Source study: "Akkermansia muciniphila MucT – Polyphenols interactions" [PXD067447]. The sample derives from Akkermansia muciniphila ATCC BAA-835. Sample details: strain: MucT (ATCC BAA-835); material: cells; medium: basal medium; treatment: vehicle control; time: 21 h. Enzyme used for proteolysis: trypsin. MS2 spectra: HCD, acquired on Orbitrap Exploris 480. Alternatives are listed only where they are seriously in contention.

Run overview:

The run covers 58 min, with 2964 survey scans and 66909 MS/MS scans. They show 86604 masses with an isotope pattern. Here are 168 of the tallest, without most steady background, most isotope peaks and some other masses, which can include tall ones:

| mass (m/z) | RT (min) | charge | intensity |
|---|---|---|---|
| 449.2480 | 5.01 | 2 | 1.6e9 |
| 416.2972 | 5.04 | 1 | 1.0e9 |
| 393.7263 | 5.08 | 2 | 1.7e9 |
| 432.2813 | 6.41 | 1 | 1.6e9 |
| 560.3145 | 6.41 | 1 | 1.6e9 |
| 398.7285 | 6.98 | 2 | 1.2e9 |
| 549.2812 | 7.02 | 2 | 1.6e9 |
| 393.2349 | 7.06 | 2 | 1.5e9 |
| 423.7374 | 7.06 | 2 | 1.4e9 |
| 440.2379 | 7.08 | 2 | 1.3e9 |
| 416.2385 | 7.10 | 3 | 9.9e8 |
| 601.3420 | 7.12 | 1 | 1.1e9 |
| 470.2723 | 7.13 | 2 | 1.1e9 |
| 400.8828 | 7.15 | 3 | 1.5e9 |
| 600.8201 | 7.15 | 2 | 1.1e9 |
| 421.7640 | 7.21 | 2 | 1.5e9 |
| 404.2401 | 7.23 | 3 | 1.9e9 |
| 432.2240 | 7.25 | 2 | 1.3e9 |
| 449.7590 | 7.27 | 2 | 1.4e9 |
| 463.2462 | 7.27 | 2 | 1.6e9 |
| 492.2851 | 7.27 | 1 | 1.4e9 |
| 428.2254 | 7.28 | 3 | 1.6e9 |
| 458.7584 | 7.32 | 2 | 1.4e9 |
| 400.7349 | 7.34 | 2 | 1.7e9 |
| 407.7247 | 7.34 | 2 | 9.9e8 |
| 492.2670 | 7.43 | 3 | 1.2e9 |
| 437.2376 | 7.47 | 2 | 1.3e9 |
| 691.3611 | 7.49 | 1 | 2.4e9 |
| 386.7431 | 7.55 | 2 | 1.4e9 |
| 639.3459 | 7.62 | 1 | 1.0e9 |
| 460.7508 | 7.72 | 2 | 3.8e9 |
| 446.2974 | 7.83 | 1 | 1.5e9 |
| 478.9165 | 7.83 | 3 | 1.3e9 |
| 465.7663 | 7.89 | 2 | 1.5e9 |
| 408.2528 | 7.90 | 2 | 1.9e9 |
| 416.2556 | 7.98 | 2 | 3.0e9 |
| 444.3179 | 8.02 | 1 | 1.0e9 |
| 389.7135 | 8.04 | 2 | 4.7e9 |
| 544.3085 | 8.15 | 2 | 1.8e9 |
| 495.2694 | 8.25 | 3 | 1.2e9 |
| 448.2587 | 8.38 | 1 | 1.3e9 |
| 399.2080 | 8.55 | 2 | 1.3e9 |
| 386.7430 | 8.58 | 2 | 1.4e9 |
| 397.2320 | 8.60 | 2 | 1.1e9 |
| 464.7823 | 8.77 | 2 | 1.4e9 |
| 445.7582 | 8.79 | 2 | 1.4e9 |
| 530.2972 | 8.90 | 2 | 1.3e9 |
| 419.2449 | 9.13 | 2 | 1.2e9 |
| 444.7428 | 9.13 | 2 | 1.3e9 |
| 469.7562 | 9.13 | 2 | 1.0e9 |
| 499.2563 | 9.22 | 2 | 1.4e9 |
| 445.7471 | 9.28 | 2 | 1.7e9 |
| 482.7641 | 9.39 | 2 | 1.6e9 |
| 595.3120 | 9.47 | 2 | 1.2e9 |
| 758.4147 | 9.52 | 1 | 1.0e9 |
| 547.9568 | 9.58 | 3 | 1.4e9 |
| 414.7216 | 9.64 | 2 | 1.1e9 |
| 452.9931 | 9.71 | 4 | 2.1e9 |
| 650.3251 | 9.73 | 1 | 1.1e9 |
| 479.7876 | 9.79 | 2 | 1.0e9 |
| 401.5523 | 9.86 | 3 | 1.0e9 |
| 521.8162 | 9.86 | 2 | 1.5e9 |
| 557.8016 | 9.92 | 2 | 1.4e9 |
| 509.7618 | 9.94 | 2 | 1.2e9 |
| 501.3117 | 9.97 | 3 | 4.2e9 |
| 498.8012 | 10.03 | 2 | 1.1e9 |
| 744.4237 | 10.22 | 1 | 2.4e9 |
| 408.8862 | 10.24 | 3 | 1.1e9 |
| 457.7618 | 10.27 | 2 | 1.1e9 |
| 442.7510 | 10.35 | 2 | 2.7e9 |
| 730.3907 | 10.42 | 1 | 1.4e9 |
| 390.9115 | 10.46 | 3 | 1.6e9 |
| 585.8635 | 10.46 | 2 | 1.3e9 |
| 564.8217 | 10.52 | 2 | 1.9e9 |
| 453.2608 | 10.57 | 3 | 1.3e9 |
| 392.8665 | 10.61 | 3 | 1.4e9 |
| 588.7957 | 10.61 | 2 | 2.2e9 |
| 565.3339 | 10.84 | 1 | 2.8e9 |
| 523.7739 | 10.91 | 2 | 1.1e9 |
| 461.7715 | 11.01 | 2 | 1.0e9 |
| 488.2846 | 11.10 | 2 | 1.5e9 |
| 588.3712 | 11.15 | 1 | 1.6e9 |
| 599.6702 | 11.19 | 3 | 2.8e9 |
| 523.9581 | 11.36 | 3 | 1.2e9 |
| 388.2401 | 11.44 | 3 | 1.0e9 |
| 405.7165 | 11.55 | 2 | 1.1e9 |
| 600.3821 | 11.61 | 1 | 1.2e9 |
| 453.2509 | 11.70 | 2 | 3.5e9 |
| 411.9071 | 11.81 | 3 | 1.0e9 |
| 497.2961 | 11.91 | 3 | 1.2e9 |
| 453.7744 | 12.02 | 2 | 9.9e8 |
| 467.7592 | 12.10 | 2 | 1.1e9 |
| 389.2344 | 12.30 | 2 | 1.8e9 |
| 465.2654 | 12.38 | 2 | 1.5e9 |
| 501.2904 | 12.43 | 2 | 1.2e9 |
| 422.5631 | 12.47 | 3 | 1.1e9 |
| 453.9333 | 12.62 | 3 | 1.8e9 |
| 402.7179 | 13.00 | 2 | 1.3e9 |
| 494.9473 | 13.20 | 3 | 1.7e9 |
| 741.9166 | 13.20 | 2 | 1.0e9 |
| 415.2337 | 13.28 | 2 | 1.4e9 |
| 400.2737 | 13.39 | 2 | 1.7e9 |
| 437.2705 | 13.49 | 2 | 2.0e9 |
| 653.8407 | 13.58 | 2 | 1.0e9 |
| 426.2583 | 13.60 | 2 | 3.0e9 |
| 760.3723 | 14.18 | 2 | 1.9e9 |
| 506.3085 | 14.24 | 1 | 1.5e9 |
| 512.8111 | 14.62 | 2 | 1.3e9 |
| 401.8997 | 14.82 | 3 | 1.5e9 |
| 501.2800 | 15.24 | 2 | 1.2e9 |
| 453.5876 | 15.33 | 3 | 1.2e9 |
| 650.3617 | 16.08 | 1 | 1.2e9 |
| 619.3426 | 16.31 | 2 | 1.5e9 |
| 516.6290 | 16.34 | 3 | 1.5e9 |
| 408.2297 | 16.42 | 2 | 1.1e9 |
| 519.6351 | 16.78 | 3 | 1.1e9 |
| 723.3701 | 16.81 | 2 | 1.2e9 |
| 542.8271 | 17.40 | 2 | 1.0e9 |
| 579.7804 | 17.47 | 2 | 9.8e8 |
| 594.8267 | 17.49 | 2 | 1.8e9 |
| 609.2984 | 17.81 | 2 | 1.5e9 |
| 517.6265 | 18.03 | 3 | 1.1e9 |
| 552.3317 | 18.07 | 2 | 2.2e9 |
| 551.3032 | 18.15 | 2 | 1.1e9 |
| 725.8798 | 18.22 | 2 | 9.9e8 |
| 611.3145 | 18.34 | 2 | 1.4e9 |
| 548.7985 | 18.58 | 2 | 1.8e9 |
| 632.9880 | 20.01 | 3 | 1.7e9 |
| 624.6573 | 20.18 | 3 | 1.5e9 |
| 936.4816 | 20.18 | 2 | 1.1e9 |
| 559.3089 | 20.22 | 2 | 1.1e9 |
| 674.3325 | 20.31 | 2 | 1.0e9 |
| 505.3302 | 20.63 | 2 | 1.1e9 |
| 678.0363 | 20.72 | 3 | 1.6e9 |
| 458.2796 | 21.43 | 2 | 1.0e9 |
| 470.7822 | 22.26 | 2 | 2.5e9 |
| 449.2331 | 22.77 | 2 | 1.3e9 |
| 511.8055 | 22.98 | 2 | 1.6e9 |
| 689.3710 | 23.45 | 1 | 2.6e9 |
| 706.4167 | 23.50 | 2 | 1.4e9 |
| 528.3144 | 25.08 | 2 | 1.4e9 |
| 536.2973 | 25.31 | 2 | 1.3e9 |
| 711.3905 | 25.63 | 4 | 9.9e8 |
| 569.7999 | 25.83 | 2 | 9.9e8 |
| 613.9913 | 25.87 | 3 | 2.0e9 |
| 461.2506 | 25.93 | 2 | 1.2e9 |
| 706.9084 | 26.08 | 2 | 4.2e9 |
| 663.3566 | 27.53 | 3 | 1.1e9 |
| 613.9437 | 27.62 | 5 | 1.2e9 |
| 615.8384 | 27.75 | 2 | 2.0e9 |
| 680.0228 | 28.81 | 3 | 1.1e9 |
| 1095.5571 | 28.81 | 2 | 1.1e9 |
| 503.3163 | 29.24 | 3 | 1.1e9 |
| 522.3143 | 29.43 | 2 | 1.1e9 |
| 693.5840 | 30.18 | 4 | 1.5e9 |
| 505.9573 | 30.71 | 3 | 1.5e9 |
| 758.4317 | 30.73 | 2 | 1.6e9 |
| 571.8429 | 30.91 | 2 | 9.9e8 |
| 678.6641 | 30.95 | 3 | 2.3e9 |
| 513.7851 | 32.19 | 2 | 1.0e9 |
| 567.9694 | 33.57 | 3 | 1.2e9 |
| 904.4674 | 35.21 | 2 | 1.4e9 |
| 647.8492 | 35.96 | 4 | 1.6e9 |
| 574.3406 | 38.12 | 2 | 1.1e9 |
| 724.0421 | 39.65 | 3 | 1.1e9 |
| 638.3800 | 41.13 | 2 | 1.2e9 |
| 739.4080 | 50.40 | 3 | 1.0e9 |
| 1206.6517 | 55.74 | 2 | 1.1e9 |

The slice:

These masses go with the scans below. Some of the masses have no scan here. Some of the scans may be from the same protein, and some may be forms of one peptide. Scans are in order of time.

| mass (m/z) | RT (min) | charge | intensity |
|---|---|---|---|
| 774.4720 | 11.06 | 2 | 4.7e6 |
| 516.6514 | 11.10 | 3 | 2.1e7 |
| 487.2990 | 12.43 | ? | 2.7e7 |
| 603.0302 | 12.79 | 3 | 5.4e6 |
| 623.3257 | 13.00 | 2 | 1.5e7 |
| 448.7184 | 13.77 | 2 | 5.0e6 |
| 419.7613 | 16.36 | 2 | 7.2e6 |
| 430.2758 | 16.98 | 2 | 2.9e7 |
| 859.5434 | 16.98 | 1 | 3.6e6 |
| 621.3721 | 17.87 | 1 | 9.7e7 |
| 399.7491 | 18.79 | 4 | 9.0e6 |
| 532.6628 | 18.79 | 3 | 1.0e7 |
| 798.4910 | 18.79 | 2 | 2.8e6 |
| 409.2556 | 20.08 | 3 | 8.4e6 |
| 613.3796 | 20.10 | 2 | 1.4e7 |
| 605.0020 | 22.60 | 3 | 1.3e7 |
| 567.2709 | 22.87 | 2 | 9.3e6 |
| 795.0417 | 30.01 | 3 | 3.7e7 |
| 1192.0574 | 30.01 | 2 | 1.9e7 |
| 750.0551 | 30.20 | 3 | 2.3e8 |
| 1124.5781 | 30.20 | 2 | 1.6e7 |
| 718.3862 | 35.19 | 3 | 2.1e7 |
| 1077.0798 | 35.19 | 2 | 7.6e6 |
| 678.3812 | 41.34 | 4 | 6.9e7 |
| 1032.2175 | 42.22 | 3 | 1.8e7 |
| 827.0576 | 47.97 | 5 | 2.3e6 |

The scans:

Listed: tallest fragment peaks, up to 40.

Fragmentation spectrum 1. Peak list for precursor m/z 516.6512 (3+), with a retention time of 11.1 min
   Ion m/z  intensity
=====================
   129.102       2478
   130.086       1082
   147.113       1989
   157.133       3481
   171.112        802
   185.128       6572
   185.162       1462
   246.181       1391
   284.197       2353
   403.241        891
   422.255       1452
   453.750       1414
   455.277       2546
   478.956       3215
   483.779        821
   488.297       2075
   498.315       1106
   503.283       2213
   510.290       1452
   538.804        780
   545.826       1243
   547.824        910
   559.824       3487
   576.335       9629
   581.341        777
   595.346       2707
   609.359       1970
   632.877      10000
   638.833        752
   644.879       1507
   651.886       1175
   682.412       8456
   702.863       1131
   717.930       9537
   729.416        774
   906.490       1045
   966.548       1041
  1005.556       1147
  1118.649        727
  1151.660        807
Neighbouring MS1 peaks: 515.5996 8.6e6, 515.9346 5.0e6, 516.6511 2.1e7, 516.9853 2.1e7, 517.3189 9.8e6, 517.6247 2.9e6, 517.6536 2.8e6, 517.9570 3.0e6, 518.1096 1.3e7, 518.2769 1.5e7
Assignment: IAVIGKGGREHALVK (prob. 99%)
Interpreted peaks: 147.113 [y1], 246.181 [y2], 966.548 [y9], 483.779 [y9^2], 547.824 [y10^2], 1151.660 [y11], 576.335 [y11^2], 632.877 [y12^2], 422.255 [y12^3], 682.412 [y13^2], 455.277 [y13^3], 717.930 [y14^2], 478.956 [y14^3], 185.128 [b2], 284.197 [b3], 1118.649 [b11], 559.824 [b11^2], 595.346 [b12^2], 651.886 [b13^2], 129.102 [y1-18], 130.086 [y1-17], 157.133 [a2], 171.112 [AV internal]

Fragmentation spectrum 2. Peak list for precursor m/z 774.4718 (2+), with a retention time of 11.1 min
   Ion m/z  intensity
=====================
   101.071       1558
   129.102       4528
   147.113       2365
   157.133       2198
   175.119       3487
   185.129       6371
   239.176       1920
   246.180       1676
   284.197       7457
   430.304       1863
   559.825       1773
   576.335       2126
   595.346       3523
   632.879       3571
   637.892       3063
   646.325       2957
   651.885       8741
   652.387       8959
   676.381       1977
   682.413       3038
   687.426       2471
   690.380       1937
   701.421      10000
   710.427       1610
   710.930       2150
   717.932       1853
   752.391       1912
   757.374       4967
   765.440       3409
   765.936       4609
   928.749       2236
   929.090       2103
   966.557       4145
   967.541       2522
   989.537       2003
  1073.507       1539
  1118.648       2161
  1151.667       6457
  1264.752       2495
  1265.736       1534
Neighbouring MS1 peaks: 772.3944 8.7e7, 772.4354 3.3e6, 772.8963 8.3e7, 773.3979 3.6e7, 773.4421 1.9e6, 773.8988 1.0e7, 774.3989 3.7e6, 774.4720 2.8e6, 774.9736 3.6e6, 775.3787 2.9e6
The same neutral mass as scan 1, in a different charge state and at about the same time. The peaks in common include that scan's y1, y2, y9, y11, y11^2, y12^2, y13^2 and y14^2.
Assignment: IAVIGKGGREHALVK (prob. 99%)
Interpreted peaks: 147.113 [y1], 246.180 [y2], 430.304 [y4], 966.557 [y9], 1151.667 [y11], 576.335 [y11^2], 1264.752 [y12], 632.879 [y12^2], 682.413 [y13^2], 717.932 [y14^2], 185.129 [b2], 284.197 [b3], 1118.648 [b11], 559.825 [b11^2], 595.346 [b12^2], 651.885 [b13^2], 701.421 [b14^2], 129.102 [y1-18], 157.133 [a2], 652.387 [b13^2+i]

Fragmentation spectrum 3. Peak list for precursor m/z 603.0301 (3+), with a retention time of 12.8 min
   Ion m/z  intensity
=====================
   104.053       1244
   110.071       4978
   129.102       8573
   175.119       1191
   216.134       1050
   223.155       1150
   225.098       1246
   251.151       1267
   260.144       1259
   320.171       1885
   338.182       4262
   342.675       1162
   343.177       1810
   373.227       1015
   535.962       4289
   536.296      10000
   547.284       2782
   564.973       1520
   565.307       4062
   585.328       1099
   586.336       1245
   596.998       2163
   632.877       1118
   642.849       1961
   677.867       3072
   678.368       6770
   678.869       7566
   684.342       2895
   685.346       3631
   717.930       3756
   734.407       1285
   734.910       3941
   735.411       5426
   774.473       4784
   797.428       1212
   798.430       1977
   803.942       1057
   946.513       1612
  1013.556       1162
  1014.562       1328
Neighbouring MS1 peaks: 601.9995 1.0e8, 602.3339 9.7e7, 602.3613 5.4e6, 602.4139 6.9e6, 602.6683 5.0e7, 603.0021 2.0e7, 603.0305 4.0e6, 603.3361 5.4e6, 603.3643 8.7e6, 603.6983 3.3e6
Assignment: MKIAVIGKGGREHALVK (prob. 60%); else something else (prob. 40%)
Interpreted peaks: 632.877 [y12^2], 717.930 [y14^2], 774.473 [y15^2], 260.144 [b2], 373.227 [b3], 129.102 [y1-18], 104.053 [M immonium], 110.071 [H immonium]
Another precursor seems to contribute: LSHIANGVSKLHGEVSR [z=3] - 175.119 [y1], 338.182 [b3], 547.284 [y5], 684.342 [y6], 797.428 [y7]

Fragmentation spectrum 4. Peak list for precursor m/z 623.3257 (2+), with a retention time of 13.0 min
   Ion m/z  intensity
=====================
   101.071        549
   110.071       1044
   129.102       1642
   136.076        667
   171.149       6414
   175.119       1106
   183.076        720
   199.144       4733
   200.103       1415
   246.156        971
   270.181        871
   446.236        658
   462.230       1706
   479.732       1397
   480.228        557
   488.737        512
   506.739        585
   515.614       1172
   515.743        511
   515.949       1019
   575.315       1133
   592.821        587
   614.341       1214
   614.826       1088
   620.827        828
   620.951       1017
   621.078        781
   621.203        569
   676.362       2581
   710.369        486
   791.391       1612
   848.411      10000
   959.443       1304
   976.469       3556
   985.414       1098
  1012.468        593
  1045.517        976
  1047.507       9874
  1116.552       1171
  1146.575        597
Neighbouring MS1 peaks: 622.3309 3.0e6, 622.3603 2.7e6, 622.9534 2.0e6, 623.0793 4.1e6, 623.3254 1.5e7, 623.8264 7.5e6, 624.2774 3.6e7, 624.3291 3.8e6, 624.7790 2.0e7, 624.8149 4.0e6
Assignment: VVAQGDTLSEAR (prob. 99%)
Interpreted peaks: 175.119 [y1], 246.156 [y2], 462.230 [y4], 575.315 [y5], 676.362 [y6], 791.391 [y7], 848.411 [y8], 976.469 [y9], 488.737 [y9^2], 1047.507 [y10], 1146.575 [y11], 199.144 [b2], 270.181 [b3], 959.443 [y9-17], 479.732 [y9-18^2], 480.228 [y9-17^2], 515.743 [y10-17^2], 171.149 [a2], 200.103 [AQ internal], 101.071 [Q immonium]

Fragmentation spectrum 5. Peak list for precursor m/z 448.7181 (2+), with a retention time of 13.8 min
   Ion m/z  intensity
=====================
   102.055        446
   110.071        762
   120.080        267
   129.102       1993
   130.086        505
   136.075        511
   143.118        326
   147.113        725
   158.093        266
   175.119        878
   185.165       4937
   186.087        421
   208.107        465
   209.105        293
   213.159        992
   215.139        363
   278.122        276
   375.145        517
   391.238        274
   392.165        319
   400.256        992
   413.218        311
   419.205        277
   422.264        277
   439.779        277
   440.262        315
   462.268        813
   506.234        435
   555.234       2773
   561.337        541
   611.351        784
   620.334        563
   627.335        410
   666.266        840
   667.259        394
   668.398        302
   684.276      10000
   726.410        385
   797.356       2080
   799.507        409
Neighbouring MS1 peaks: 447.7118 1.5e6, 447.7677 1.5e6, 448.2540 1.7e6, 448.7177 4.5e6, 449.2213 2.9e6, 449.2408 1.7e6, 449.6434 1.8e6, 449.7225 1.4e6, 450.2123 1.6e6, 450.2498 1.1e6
Assignment: VIEYNCR (prob. 99%)
Interpreted peaks: 175.119 [y1], 555.234 [y4], 278.122 [y4^2], 684.276 [y5], 797.356 [y6], 213.159 [b2], 158.093 [y1-17], 375.145 [y3-17], 666.266 [y5-18], 185.165 [a2], 102.055 [E immonium], 136.075 [Y immonium]

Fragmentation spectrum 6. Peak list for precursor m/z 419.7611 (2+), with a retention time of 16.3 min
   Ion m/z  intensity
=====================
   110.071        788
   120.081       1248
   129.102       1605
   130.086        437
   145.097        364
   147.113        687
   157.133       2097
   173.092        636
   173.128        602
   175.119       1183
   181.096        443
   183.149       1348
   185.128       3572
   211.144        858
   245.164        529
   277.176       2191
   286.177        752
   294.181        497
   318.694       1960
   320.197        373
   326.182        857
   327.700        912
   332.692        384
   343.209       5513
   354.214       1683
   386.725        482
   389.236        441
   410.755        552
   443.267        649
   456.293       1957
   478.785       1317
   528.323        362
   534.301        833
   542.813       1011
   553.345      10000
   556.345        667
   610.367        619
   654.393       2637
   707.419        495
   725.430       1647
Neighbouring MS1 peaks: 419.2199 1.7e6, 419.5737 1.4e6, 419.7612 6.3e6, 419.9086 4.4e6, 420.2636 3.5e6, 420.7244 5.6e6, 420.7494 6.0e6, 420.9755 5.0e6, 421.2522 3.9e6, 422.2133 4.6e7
Assignment: LATPIPAR (prob. 99%)
Interpreted peaks: 175.119 [y1], 343.209 [y3], 456.293 [y4], 553.345 [y5], 277.176 [y5^2], 654.393 [y6], 327.700 [y6^2], 725.430 [y7], 185.128 [b2], 286.177 [b3], 326.182 [y3-17], 318.694 [y6-18^2], 707.419 [y7-18], 354.214 [y7-18^2], 157.133 [a2], 410.755 [parent-18^2], 145.097 [AT-28 internal], 173.092 [AT internal], 183.149 [PI-28 internal], 211.144 [PI internal]

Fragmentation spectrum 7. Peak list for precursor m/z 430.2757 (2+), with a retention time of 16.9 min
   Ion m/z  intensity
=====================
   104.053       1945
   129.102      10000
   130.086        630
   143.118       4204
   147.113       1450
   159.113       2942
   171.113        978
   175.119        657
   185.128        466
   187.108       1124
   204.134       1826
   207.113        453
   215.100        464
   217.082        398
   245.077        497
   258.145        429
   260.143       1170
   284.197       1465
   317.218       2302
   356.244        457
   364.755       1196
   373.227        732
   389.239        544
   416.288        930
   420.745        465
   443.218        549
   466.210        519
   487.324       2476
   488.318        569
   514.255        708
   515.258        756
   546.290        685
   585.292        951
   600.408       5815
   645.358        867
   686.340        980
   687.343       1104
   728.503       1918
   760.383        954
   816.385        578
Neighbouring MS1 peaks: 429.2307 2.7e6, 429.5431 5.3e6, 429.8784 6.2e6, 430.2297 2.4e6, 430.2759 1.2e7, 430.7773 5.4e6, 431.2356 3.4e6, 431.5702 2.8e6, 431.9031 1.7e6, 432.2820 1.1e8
Assignment: MKIAVIGK (prob. 99%)
Interpreted peaks: 147.113 [y1], 204.134 [y2], 317.218 [y3], 416.288 [y4], 487.324 [y5], 600.408 [y6], 728.503 [y7], 364.755 [y7^2], 260.143 [b2], 373.227 [b3], 129.102 [y1-18], 130.086 [y1-17], 187.108 [y2-17], 356.244 [y7-17^2], 185.128 [IA internal], 284.197 [IAV internal], 104.053 [M immonium]
Another precursor seems to contribute: GLSVDETAAHMR [z=3] - 171.113 [b2], 175.119 [y1], 258.145 [b3], 443.218 [y3], 514.255 [y4], 585.292 [y5], 686.340 [y6]

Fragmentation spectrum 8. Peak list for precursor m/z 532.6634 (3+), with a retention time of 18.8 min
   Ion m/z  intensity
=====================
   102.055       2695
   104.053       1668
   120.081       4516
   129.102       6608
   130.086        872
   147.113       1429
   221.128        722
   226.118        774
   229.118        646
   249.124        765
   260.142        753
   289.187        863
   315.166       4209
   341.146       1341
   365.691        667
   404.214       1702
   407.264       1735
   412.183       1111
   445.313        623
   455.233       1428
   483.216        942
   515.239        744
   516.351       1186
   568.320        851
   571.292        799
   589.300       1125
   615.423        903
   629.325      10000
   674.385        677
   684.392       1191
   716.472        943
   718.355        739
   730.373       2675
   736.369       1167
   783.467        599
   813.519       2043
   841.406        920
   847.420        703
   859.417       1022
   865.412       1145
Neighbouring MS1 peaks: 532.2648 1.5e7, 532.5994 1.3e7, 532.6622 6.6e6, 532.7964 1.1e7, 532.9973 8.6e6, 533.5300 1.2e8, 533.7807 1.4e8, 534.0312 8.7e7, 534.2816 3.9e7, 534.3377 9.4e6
Assignment: IEKEIVAPTVAGLKK (prob. 90%)
Interpreted peaks: 147.113 [y1], 445.313 [y4], 516.351 [y5], 615.423 [y6], 716.472 [y7], 813.519 [y8], 407.264 [y8^2], 783.467 [b7], 129.102 [y1-18], 130.086 [y1-17], 102.055 [E immonium]
Another precursor seems to contribute: MKVETFETPQDAAK [z=3] - 260.142 [b2], 289.187 [y3], 404.214 [y4], 589.300 [b5], 629.325 [y6], 730.373 [y7], 736.369 [b6], 859.417 [y8], 865.412 [b7]

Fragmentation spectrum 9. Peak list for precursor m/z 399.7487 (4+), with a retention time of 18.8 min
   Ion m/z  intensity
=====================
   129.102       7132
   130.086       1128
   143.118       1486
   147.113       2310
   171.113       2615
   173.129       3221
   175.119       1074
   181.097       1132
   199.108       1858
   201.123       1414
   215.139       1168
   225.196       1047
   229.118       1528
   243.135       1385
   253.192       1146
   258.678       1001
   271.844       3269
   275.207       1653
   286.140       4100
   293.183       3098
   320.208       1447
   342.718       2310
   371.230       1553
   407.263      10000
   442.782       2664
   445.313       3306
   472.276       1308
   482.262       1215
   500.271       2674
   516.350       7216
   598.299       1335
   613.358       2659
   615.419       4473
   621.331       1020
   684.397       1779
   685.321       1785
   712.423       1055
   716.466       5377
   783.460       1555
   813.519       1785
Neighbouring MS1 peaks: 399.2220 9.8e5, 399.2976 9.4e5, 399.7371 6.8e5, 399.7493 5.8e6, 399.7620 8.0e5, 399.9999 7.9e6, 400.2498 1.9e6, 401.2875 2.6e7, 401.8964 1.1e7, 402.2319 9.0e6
Same neutral mass as scan 8, at another charge and at about the same time. Shared peaks include that scan's b7, y1, y4, y5, y6, y7, y8 and y8^2.
Assignment: IEKEIVAPTVAGLKK (prob. 99%)
Interpreted peaks: 147.113 [y1], 275.207 [y2], 445.313 [y4], 516.350 [y5], 258.678 [y5^2], 615.419 [y6], 716.466 [y7], 813.519 [y8], 407.263 [y8^2], 271.844 [y8^3], 442.782 [y9^2], 243.135 [b2], 371.230 [b3], 500.271 [b4], 613.358 [b5], 712.423 [b6], 783.460 [b7], 129.102 [y1-18], 130.086 [y1-17], 482.262 [b4-18], 215.139 [a2], 472.276 [a4], 143.118 [VA-28 internal], 171.113 [VA internal], 173.129 [TV-28 internal], 181.097 [PT-18 internal], 199.108 [PT internal], 201.123 [TV internal]

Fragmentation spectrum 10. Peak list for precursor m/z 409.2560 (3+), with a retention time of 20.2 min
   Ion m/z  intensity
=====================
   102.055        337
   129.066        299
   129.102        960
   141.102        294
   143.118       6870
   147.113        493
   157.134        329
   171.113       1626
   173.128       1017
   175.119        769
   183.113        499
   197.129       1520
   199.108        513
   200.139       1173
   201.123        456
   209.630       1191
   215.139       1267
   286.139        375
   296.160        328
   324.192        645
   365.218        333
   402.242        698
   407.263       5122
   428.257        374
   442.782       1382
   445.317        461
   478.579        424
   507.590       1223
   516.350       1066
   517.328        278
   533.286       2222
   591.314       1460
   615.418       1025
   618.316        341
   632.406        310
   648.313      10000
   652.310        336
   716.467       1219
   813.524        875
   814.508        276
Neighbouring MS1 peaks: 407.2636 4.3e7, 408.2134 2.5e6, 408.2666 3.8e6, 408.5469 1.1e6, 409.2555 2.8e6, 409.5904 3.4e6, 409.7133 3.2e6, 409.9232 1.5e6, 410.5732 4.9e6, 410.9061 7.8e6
Compared with scan 9, this peptide measures about 370.22 Da lighter. Recurring here: that scan's y1, y4, y5, y6, y7, y8, y8^2 and y9^2.
Assignment: EIVAPTVAGLKK (prob. 99%)
Interpreted peaks: 147.113 [y1], 445.317 [y4], 516.350 [y5], 615.418 [y6], 716.467 [y7], 813.524 [y8], 407.263 [y8^2], 442.782 [y9^2], 129.102 [y1-18], 324.192 [b3-18], 102.055 [a1], 215.139 [a2]

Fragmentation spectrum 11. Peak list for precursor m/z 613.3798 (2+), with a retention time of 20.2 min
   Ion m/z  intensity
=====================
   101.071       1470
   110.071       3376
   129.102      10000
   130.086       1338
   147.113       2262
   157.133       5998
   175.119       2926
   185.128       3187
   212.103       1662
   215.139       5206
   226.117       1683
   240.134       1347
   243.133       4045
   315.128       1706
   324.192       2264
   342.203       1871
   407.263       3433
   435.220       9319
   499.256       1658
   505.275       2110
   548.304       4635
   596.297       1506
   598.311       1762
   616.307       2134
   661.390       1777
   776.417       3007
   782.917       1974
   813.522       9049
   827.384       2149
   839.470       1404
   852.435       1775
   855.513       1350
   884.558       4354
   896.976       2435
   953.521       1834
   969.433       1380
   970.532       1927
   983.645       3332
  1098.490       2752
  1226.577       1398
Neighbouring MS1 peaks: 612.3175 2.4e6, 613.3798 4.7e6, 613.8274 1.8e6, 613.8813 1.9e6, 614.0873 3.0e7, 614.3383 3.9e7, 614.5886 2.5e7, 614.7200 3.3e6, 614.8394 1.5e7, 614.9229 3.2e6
Same neutral mass as scan 10, at another charge and at about the same time. The peaks in common include that scan's y1, y8 and y8^2.
Assignment: EIVAPTVAGLKK (prob. 90%)
Interpreted peaks: 147.113 [y1], 813.522 [y8], 407.263 [y8^2], 884.558 [y9], 243.133 [b2], 342.203 [b3], 129.102 [y1-18], 130.086 [y1-17], 324.192 [b3-18], 215.139 [a2]

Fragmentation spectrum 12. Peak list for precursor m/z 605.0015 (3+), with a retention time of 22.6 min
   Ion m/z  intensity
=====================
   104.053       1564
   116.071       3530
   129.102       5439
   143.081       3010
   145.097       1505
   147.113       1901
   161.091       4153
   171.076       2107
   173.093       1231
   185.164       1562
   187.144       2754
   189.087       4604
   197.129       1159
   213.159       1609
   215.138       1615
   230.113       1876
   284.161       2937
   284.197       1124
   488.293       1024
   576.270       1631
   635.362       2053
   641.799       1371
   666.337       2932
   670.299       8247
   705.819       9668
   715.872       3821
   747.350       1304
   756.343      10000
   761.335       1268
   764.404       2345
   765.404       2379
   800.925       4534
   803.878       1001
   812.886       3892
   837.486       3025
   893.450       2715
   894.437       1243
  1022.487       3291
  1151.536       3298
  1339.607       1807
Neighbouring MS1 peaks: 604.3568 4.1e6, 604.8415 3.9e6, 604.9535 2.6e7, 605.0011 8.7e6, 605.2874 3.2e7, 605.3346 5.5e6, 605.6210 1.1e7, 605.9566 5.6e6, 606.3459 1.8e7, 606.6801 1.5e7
Assignment: VLAVVAQGDTLSEARQR (prob. 90%)
Interpreted peaks: 666.337 [y12^2], 715.872 [y13^2], 765.404 [y14^2], 800.925 [y15^2], 213.159 [b2], 284.197 [b3], 185.164 [a2]
Another precursor seems to contribute: STLTAGMEEEEFRNAK [z=3] - 147.113 [y1], 189.087 [b2], 488.293 [y4], 635.362 [y5], 764.404 [y6], 893.450 [y7], 1022.487 [y8], 1151.536 [y9]

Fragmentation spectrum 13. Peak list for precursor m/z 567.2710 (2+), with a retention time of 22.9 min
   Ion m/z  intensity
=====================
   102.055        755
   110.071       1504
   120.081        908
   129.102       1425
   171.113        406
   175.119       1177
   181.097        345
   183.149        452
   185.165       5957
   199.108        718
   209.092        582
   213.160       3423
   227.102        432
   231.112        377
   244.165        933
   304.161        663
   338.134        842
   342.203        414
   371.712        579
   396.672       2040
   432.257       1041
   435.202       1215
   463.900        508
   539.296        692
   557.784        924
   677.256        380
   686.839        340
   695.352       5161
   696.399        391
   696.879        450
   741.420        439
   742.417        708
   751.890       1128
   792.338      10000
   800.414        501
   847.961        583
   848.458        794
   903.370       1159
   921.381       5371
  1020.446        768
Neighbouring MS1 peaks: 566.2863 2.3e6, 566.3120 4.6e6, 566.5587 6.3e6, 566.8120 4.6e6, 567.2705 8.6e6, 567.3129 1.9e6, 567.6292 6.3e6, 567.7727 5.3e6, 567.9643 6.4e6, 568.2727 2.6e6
Assignment: LVEPEMMER (prob. 99%)
Interpreted peaks: 175.119 [y1], 304.161 [y2], 435.202 [y3], 792.338 [y6], 396.672 [y6^2], 921.381 [y7], 1020.446 [y8], 213.160 [b2], 342.203 [b3], 903.370 [y7-18], 185.165 [a2], 199.108 [EP-28 internal], 209.092 [EP-18 internal], 227.102 [EP internal], 102.055 [E immonium]

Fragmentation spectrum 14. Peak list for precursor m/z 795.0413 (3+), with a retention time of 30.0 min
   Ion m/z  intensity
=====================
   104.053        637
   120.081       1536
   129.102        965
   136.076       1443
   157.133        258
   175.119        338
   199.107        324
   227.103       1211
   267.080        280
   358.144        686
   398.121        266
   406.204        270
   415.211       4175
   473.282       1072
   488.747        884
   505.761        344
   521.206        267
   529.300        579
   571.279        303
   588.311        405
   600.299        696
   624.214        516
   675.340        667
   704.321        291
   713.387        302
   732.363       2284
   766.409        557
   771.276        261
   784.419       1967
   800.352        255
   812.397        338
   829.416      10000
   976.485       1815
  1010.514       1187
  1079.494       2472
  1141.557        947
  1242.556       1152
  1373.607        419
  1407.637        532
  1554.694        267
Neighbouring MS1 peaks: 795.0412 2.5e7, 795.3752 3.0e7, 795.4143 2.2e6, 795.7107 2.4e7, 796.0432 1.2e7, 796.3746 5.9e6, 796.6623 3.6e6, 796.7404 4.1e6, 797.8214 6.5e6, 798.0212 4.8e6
Assignment: ALKESPSAPEMYCFPGSDAINR (prob. 99%)
Interpreted peaks: 175.119 [y1], 473.282 [y4], 588.311 [y5], 675.340 [y6], 732.363 [y7], 829.416 [y8], 415.211 [y8^2], 976.485 [y9], 488.747 [y9^2], 1079.494 [y10], 1242.556 [y11], 1373.607 [y12], 800.352 [y14^2], 529.300 [b5], 713.387 [b7], 784.419 [b8], 1010.514 [b10], 505.761 [b10^2], 1141.557 [b11], 571.279 [b11^2], 1407.637 [b13], 704.321 [b13^2], 1554.694 [b14], 812.397 [y8-17], 406.204 [y8-18^2], 766.409 [b8-18], 157.133 [a2], 199.107 [PE-28 internal], 227.103 [PE internal], 267.080 [YC internal], 358.144 [PEM internal], 398.121 [MYC internal], 521.206 [PEMY internal], 624.214 [PEMYC internal], 104.053 [M immonium], 120.081 [F immonium], 136.076 [Y immonium]

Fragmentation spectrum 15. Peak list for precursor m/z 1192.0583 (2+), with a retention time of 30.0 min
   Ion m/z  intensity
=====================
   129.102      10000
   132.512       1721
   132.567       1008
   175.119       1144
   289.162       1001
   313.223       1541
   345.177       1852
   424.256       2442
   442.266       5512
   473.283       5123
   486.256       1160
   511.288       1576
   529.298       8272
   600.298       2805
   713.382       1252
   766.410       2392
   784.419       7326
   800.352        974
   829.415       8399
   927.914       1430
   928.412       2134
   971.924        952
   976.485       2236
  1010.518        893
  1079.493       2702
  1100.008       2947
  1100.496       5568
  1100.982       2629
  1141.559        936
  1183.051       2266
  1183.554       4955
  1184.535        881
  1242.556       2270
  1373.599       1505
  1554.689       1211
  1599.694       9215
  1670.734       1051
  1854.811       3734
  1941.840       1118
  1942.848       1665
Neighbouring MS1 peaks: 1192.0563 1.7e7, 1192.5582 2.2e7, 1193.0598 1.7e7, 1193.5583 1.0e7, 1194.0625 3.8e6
The same neutral mass as scan 14, at another charge and at about the same time. Shared peaks include that scan's y1, y4, y8, y9, y10, y11, y12 and y14^2.
Assignment: ALKESPSAPEMYCFPGSDAINR (prob. 99%)
Interpreted peaks: 175.119 [y1], 289.162 [y2], 473.283 [y4], 829.415 [y8], 976.485 [y9], 1079.493 [y10], 1242.556 [y11], 1373.599 [y12], 1599.694 [y14], 800.352 [y14^2], 1670.734 [y15], 1854.811 [y17], 927.914 [y17^2], 1941.840 [y18], 313.223 [b3], 442.266 [b4], 529.298 [b5], 713.382 [b7], 784.419 [b8], 1010.518 [b10], 1141.559 [b11], 1554.689 [b14], 424.256 [b4-18], 511.288 [b5-18], 766.410 [b8-18], 1183.051 [parent-18^2], 345.177 [KES internal], 928.412 [y17^2+i], 1183.554 [parent-18^2+i], 1942.848 [y18+i]

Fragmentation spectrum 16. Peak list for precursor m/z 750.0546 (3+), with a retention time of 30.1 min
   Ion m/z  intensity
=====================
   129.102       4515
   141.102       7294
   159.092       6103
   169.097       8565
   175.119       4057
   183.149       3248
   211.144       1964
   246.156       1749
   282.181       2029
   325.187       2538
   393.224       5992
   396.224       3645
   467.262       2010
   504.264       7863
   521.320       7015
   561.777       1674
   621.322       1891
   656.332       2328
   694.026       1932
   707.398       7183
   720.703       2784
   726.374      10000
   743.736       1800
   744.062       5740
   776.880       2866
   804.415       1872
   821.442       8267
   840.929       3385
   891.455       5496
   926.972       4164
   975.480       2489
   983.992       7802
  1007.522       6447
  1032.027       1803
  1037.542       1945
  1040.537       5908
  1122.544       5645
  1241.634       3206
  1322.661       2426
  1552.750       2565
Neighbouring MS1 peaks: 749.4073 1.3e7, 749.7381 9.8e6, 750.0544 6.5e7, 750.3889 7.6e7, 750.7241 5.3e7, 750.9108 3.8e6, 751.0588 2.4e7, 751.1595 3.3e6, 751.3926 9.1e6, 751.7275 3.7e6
Assignment: TYLPQNPKAVEWIQQNYR (prob. 60%); else something else (prob. 40%)
Interpreted peaks: 175.119 [y1], 821.442 [y6], 1007.522 [y7], 504.264 [y7^2], 1037.542 [b17^2], 804.415 [y6-17], 926.972 [y15-18^2], 744.062 [parent-18^3], 159.092 [W immonium]

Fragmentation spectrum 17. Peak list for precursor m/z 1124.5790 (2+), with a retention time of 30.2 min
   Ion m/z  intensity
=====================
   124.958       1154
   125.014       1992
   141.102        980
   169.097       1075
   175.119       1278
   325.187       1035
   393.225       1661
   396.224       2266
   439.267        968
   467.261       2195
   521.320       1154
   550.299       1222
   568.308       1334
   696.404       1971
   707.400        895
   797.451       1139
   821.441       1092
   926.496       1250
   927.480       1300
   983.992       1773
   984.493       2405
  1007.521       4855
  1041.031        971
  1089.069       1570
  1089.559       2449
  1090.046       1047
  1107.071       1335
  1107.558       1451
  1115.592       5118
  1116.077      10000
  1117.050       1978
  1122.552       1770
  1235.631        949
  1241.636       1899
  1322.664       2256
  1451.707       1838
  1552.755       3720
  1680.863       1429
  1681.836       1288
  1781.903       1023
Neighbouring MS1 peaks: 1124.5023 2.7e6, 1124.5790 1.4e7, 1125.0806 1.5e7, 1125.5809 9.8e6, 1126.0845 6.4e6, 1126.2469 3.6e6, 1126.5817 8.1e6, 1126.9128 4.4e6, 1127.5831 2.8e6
Assignment: TYLPQNPKAVEWIQQNYR (prob. 60%); else something else (prob. 40%)
Interpreted peaks: 175.119 [y1], 821.441 [y6], 1007.521 [y7], 1235.631 [y9], 1241.636 [b11], 927.480 [y15-17^2], 983.992 [y16-17^2], 1115.592 [parent-18^2], 1116.077 [parent-17^2], 984.493 [y16-17^2+i]

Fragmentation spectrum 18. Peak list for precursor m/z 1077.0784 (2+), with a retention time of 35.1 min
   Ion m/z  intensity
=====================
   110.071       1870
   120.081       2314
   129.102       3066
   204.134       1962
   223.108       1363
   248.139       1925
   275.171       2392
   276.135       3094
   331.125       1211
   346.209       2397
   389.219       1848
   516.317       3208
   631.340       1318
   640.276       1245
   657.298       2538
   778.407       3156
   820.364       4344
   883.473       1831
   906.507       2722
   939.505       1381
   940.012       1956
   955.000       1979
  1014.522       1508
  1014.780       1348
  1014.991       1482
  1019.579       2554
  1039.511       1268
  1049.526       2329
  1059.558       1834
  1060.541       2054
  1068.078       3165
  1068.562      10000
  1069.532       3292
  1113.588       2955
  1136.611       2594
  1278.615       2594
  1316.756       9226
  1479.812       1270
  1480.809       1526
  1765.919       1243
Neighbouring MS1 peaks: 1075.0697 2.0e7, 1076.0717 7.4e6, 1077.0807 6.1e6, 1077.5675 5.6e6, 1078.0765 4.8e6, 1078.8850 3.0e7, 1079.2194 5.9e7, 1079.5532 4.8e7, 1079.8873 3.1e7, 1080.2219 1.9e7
Assignment: QFIGNNYPTVLKFDGLAAGK (prob. 99%)
Interpreted peaks: 204.134 [y2], 275.171 [y3], 346.209 [y4], 516.317 [y6], 631.340 [y7], 778.407 [y8], 906.507 [y9], 1019.579 [y10], 1316.756 [y13], 1479.812 [y14], 939.505 [y18^2], 276.135 [b2], 389.219 [b3], 129.102 [y1-18], 657.298 [b6-17], 820.364 [b7-17], 248.139 [a2], 1068.078 [parent-18^2], 1068.562 [parent-17^2], 120.081 [F immonium], 940.012 [y18^2+i], 1480.809 [y14+i]

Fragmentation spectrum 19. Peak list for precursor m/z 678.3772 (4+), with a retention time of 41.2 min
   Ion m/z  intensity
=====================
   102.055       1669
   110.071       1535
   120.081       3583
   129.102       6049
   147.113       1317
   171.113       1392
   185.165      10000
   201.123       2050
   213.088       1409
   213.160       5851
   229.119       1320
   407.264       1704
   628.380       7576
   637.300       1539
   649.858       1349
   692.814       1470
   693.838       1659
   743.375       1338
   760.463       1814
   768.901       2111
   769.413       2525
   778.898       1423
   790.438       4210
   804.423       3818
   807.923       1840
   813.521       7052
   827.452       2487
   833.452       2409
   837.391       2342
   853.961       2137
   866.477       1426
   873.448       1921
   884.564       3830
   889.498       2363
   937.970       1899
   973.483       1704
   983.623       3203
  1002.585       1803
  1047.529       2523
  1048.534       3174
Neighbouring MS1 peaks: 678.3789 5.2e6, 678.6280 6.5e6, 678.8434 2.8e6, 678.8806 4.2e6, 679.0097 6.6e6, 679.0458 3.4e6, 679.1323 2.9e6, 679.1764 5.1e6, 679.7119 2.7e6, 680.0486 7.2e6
Compared with scan 8, the neutral mass is about 1114.51 Da heavier. The peaks in common include scan 8's y1, y8 and y8^2.
Assignment: LVEPEMMERIEKEIVAPTVAGLKK (prob. 90%)
Interpreted peaks: 147.113 [y1], 813.521 [y8], 407.264 [y8^2], 884.564 [y9], 983.623 [y10], 790.438 [y21^3], 833.452 [y22^3], 866.477 [y23^3], 213.160 [b2], 743.375 [b12^2], 1048.534 [b18^2], 129.102 [y1-18], 185.165 [a2], 171.113 [VA internal], 201.123 [TV internal], 229.119 [VE internal], 102.055 [E immonium]

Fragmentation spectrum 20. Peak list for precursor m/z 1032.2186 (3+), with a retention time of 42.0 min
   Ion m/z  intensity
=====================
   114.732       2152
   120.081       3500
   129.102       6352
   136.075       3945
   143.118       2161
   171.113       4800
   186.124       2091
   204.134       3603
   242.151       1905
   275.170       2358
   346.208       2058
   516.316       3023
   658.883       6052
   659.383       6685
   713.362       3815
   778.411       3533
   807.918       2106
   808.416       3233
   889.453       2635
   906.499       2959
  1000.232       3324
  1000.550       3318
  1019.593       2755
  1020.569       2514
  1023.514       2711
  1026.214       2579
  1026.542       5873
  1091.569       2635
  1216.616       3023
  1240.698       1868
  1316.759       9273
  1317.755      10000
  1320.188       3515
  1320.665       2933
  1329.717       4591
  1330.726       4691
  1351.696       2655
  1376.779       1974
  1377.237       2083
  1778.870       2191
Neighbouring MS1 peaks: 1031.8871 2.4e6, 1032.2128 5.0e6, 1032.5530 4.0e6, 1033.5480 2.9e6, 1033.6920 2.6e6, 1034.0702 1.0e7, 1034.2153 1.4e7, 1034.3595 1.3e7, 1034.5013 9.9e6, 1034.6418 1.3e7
Assignment: VAATLEEARQFIGNNYPTVLKFDGLAAGK isolated at M+1 (prob. 55%); else VAATLEEARQFIGN(deam)NYPTVLKFDGLAAGK (prob. 15%); else VAATLEEARQFIGNN(deam)YPTVLKFDGLAAGK (prob. 15%); else something else (prob. 15%)
Interpreted peaks for the first candidate: 204.134 [y2], 275.170 [y3], 346.208 [y4], 516.316 [y6], 778.411 [y8], 906.499 [y9], 1019.593 [y10], 1316.759 [y13], 658.883 [y13^2], 171.113 [b2], 242.151 [b3], 1216.616 [b11], 1329.717 [b12], 807.918 [b15^2], 889.453 [b16^2], 129.102 [y1-18], 186.124 [y2-18], 143.118 [a2], 1026.214 [parent-17^3], 120.081 [F immonium], 136.075 [Y immonium], 659.383 [y13^2+i], 808.416 [b15^2+i], 1026.542 [parent-17^3+i], 1317.755 [y13+i], 1330.726 [b12+i]

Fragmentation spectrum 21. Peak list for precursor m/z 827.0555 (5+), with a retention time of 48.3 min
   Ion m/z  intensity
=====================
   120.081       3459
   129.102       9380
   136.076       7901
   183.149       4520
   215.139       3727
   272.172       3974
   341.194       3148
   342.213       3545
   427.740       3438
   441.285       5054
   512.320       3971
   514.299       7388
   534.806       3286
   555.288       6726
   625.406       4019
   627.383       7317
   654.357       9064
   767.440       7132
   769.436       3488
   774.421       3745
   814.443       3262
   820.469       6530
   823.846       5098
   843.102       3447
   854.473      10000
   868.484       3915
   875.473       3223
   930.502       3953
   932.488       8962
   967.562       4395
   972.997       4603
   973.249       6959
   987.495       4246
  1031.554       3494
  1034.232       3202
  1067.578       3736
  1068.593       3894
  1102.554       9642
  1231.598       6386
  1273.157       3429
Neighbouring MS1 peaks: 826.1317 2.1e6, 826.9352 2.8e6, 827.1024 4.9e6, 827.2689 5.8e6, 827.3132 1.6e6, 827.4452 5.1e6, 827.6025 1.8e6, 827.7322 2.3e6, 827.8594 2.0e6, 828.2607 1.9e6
Assignment: no reliable match

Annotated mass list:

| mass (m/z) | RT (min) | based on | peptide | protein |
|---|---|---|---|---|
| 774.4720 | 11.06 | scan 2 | IAVIGKGGREHALVK | purD |
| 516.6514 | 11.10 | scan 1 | IAVIGKGGREHALVK | purD |
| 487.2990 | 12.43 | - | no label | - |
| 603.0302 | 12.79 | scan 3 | MKIAVIGKGGREHALVK (uncertain) | purD, if the peptide is right |
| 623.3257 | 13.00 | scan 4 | VVAQGDTLSEAR | purD |
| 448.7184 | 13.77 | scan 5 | VIEYNCR | purD |
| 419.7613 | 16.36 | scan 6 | LATPIPAR | purD |
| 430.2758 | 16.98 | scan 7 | MKIAVIGK | purD |
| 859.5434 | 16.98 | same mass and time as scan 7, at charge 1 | MKIAVIGK | purD |
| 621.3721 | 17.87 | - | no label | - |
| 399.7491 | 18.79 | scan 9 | IEKEIVAPTVAGLKK | purD |
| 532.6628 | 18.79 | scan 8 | IEKEIVAPTVAGLKK | purD |
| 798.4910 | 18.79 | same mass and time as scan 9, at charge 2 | IEKEIVAPTVAGLKK | purD |
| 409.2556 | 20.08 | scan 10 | EIVAPTVAGLKK | purD |
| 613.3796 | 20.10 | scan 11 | EIVAPTVAGLKK | purD |
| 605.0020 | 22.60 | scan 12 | VLAVVAQGDTLSEARQR | purD |
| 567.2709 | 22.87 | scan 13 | LVEPEMMER | purD |
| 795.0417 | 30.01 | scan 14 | ALKESPSAPEMYCFPGSDAINR | purD |
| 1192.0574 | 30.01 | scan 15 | ALKESPSAPEMYCFPGSDAINR | purD |
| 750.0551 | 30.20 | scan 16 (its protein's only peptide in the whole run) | TYLPQNPKAVEWIQQNYR (uncertain) | Sel1 repeat family protein (A0A6N2VAS3), if the peptide is right (rests on one peptide) |
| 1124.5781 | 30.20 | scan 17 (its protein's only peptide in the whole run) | TYLPQNPKAVEWIQQNYR (uncertain) | Sel1 repeat family protein (A0A6N2VAS3), if the peptide is right (rests on one peptide) |
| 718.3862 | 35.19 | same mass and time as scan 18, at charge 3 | QFIGNNYPTVLKFDGLAAGK | purD |
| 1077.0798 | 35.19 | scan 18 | QFIGNNYPTVLKFDGLAAGK | purD |
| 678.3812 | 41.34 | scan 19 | LVEPEMMERIEKEIVAPTVAGLKK | purD |
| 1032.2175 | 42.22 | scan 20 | VAATLEEARQFIGNNYPTVLKFDGLAAGK isolated at M+1 (modification uncertain) | purD |
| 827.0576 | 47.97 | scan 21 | no label | - |

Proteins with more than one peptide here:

- Scans 1, 2, 4, 5, 6, 7, 8, 9, 10, 11, 12, 13, 14, 15, 18, 19 and 20: 13 peptides of Phosphoribosylamine--glycine ligase (purD, B2UN65). These scans cover residues 1-47, 122-150, 233-256, 278-284 and 377-393 of its 418 residues. Scan 3 may belong here too.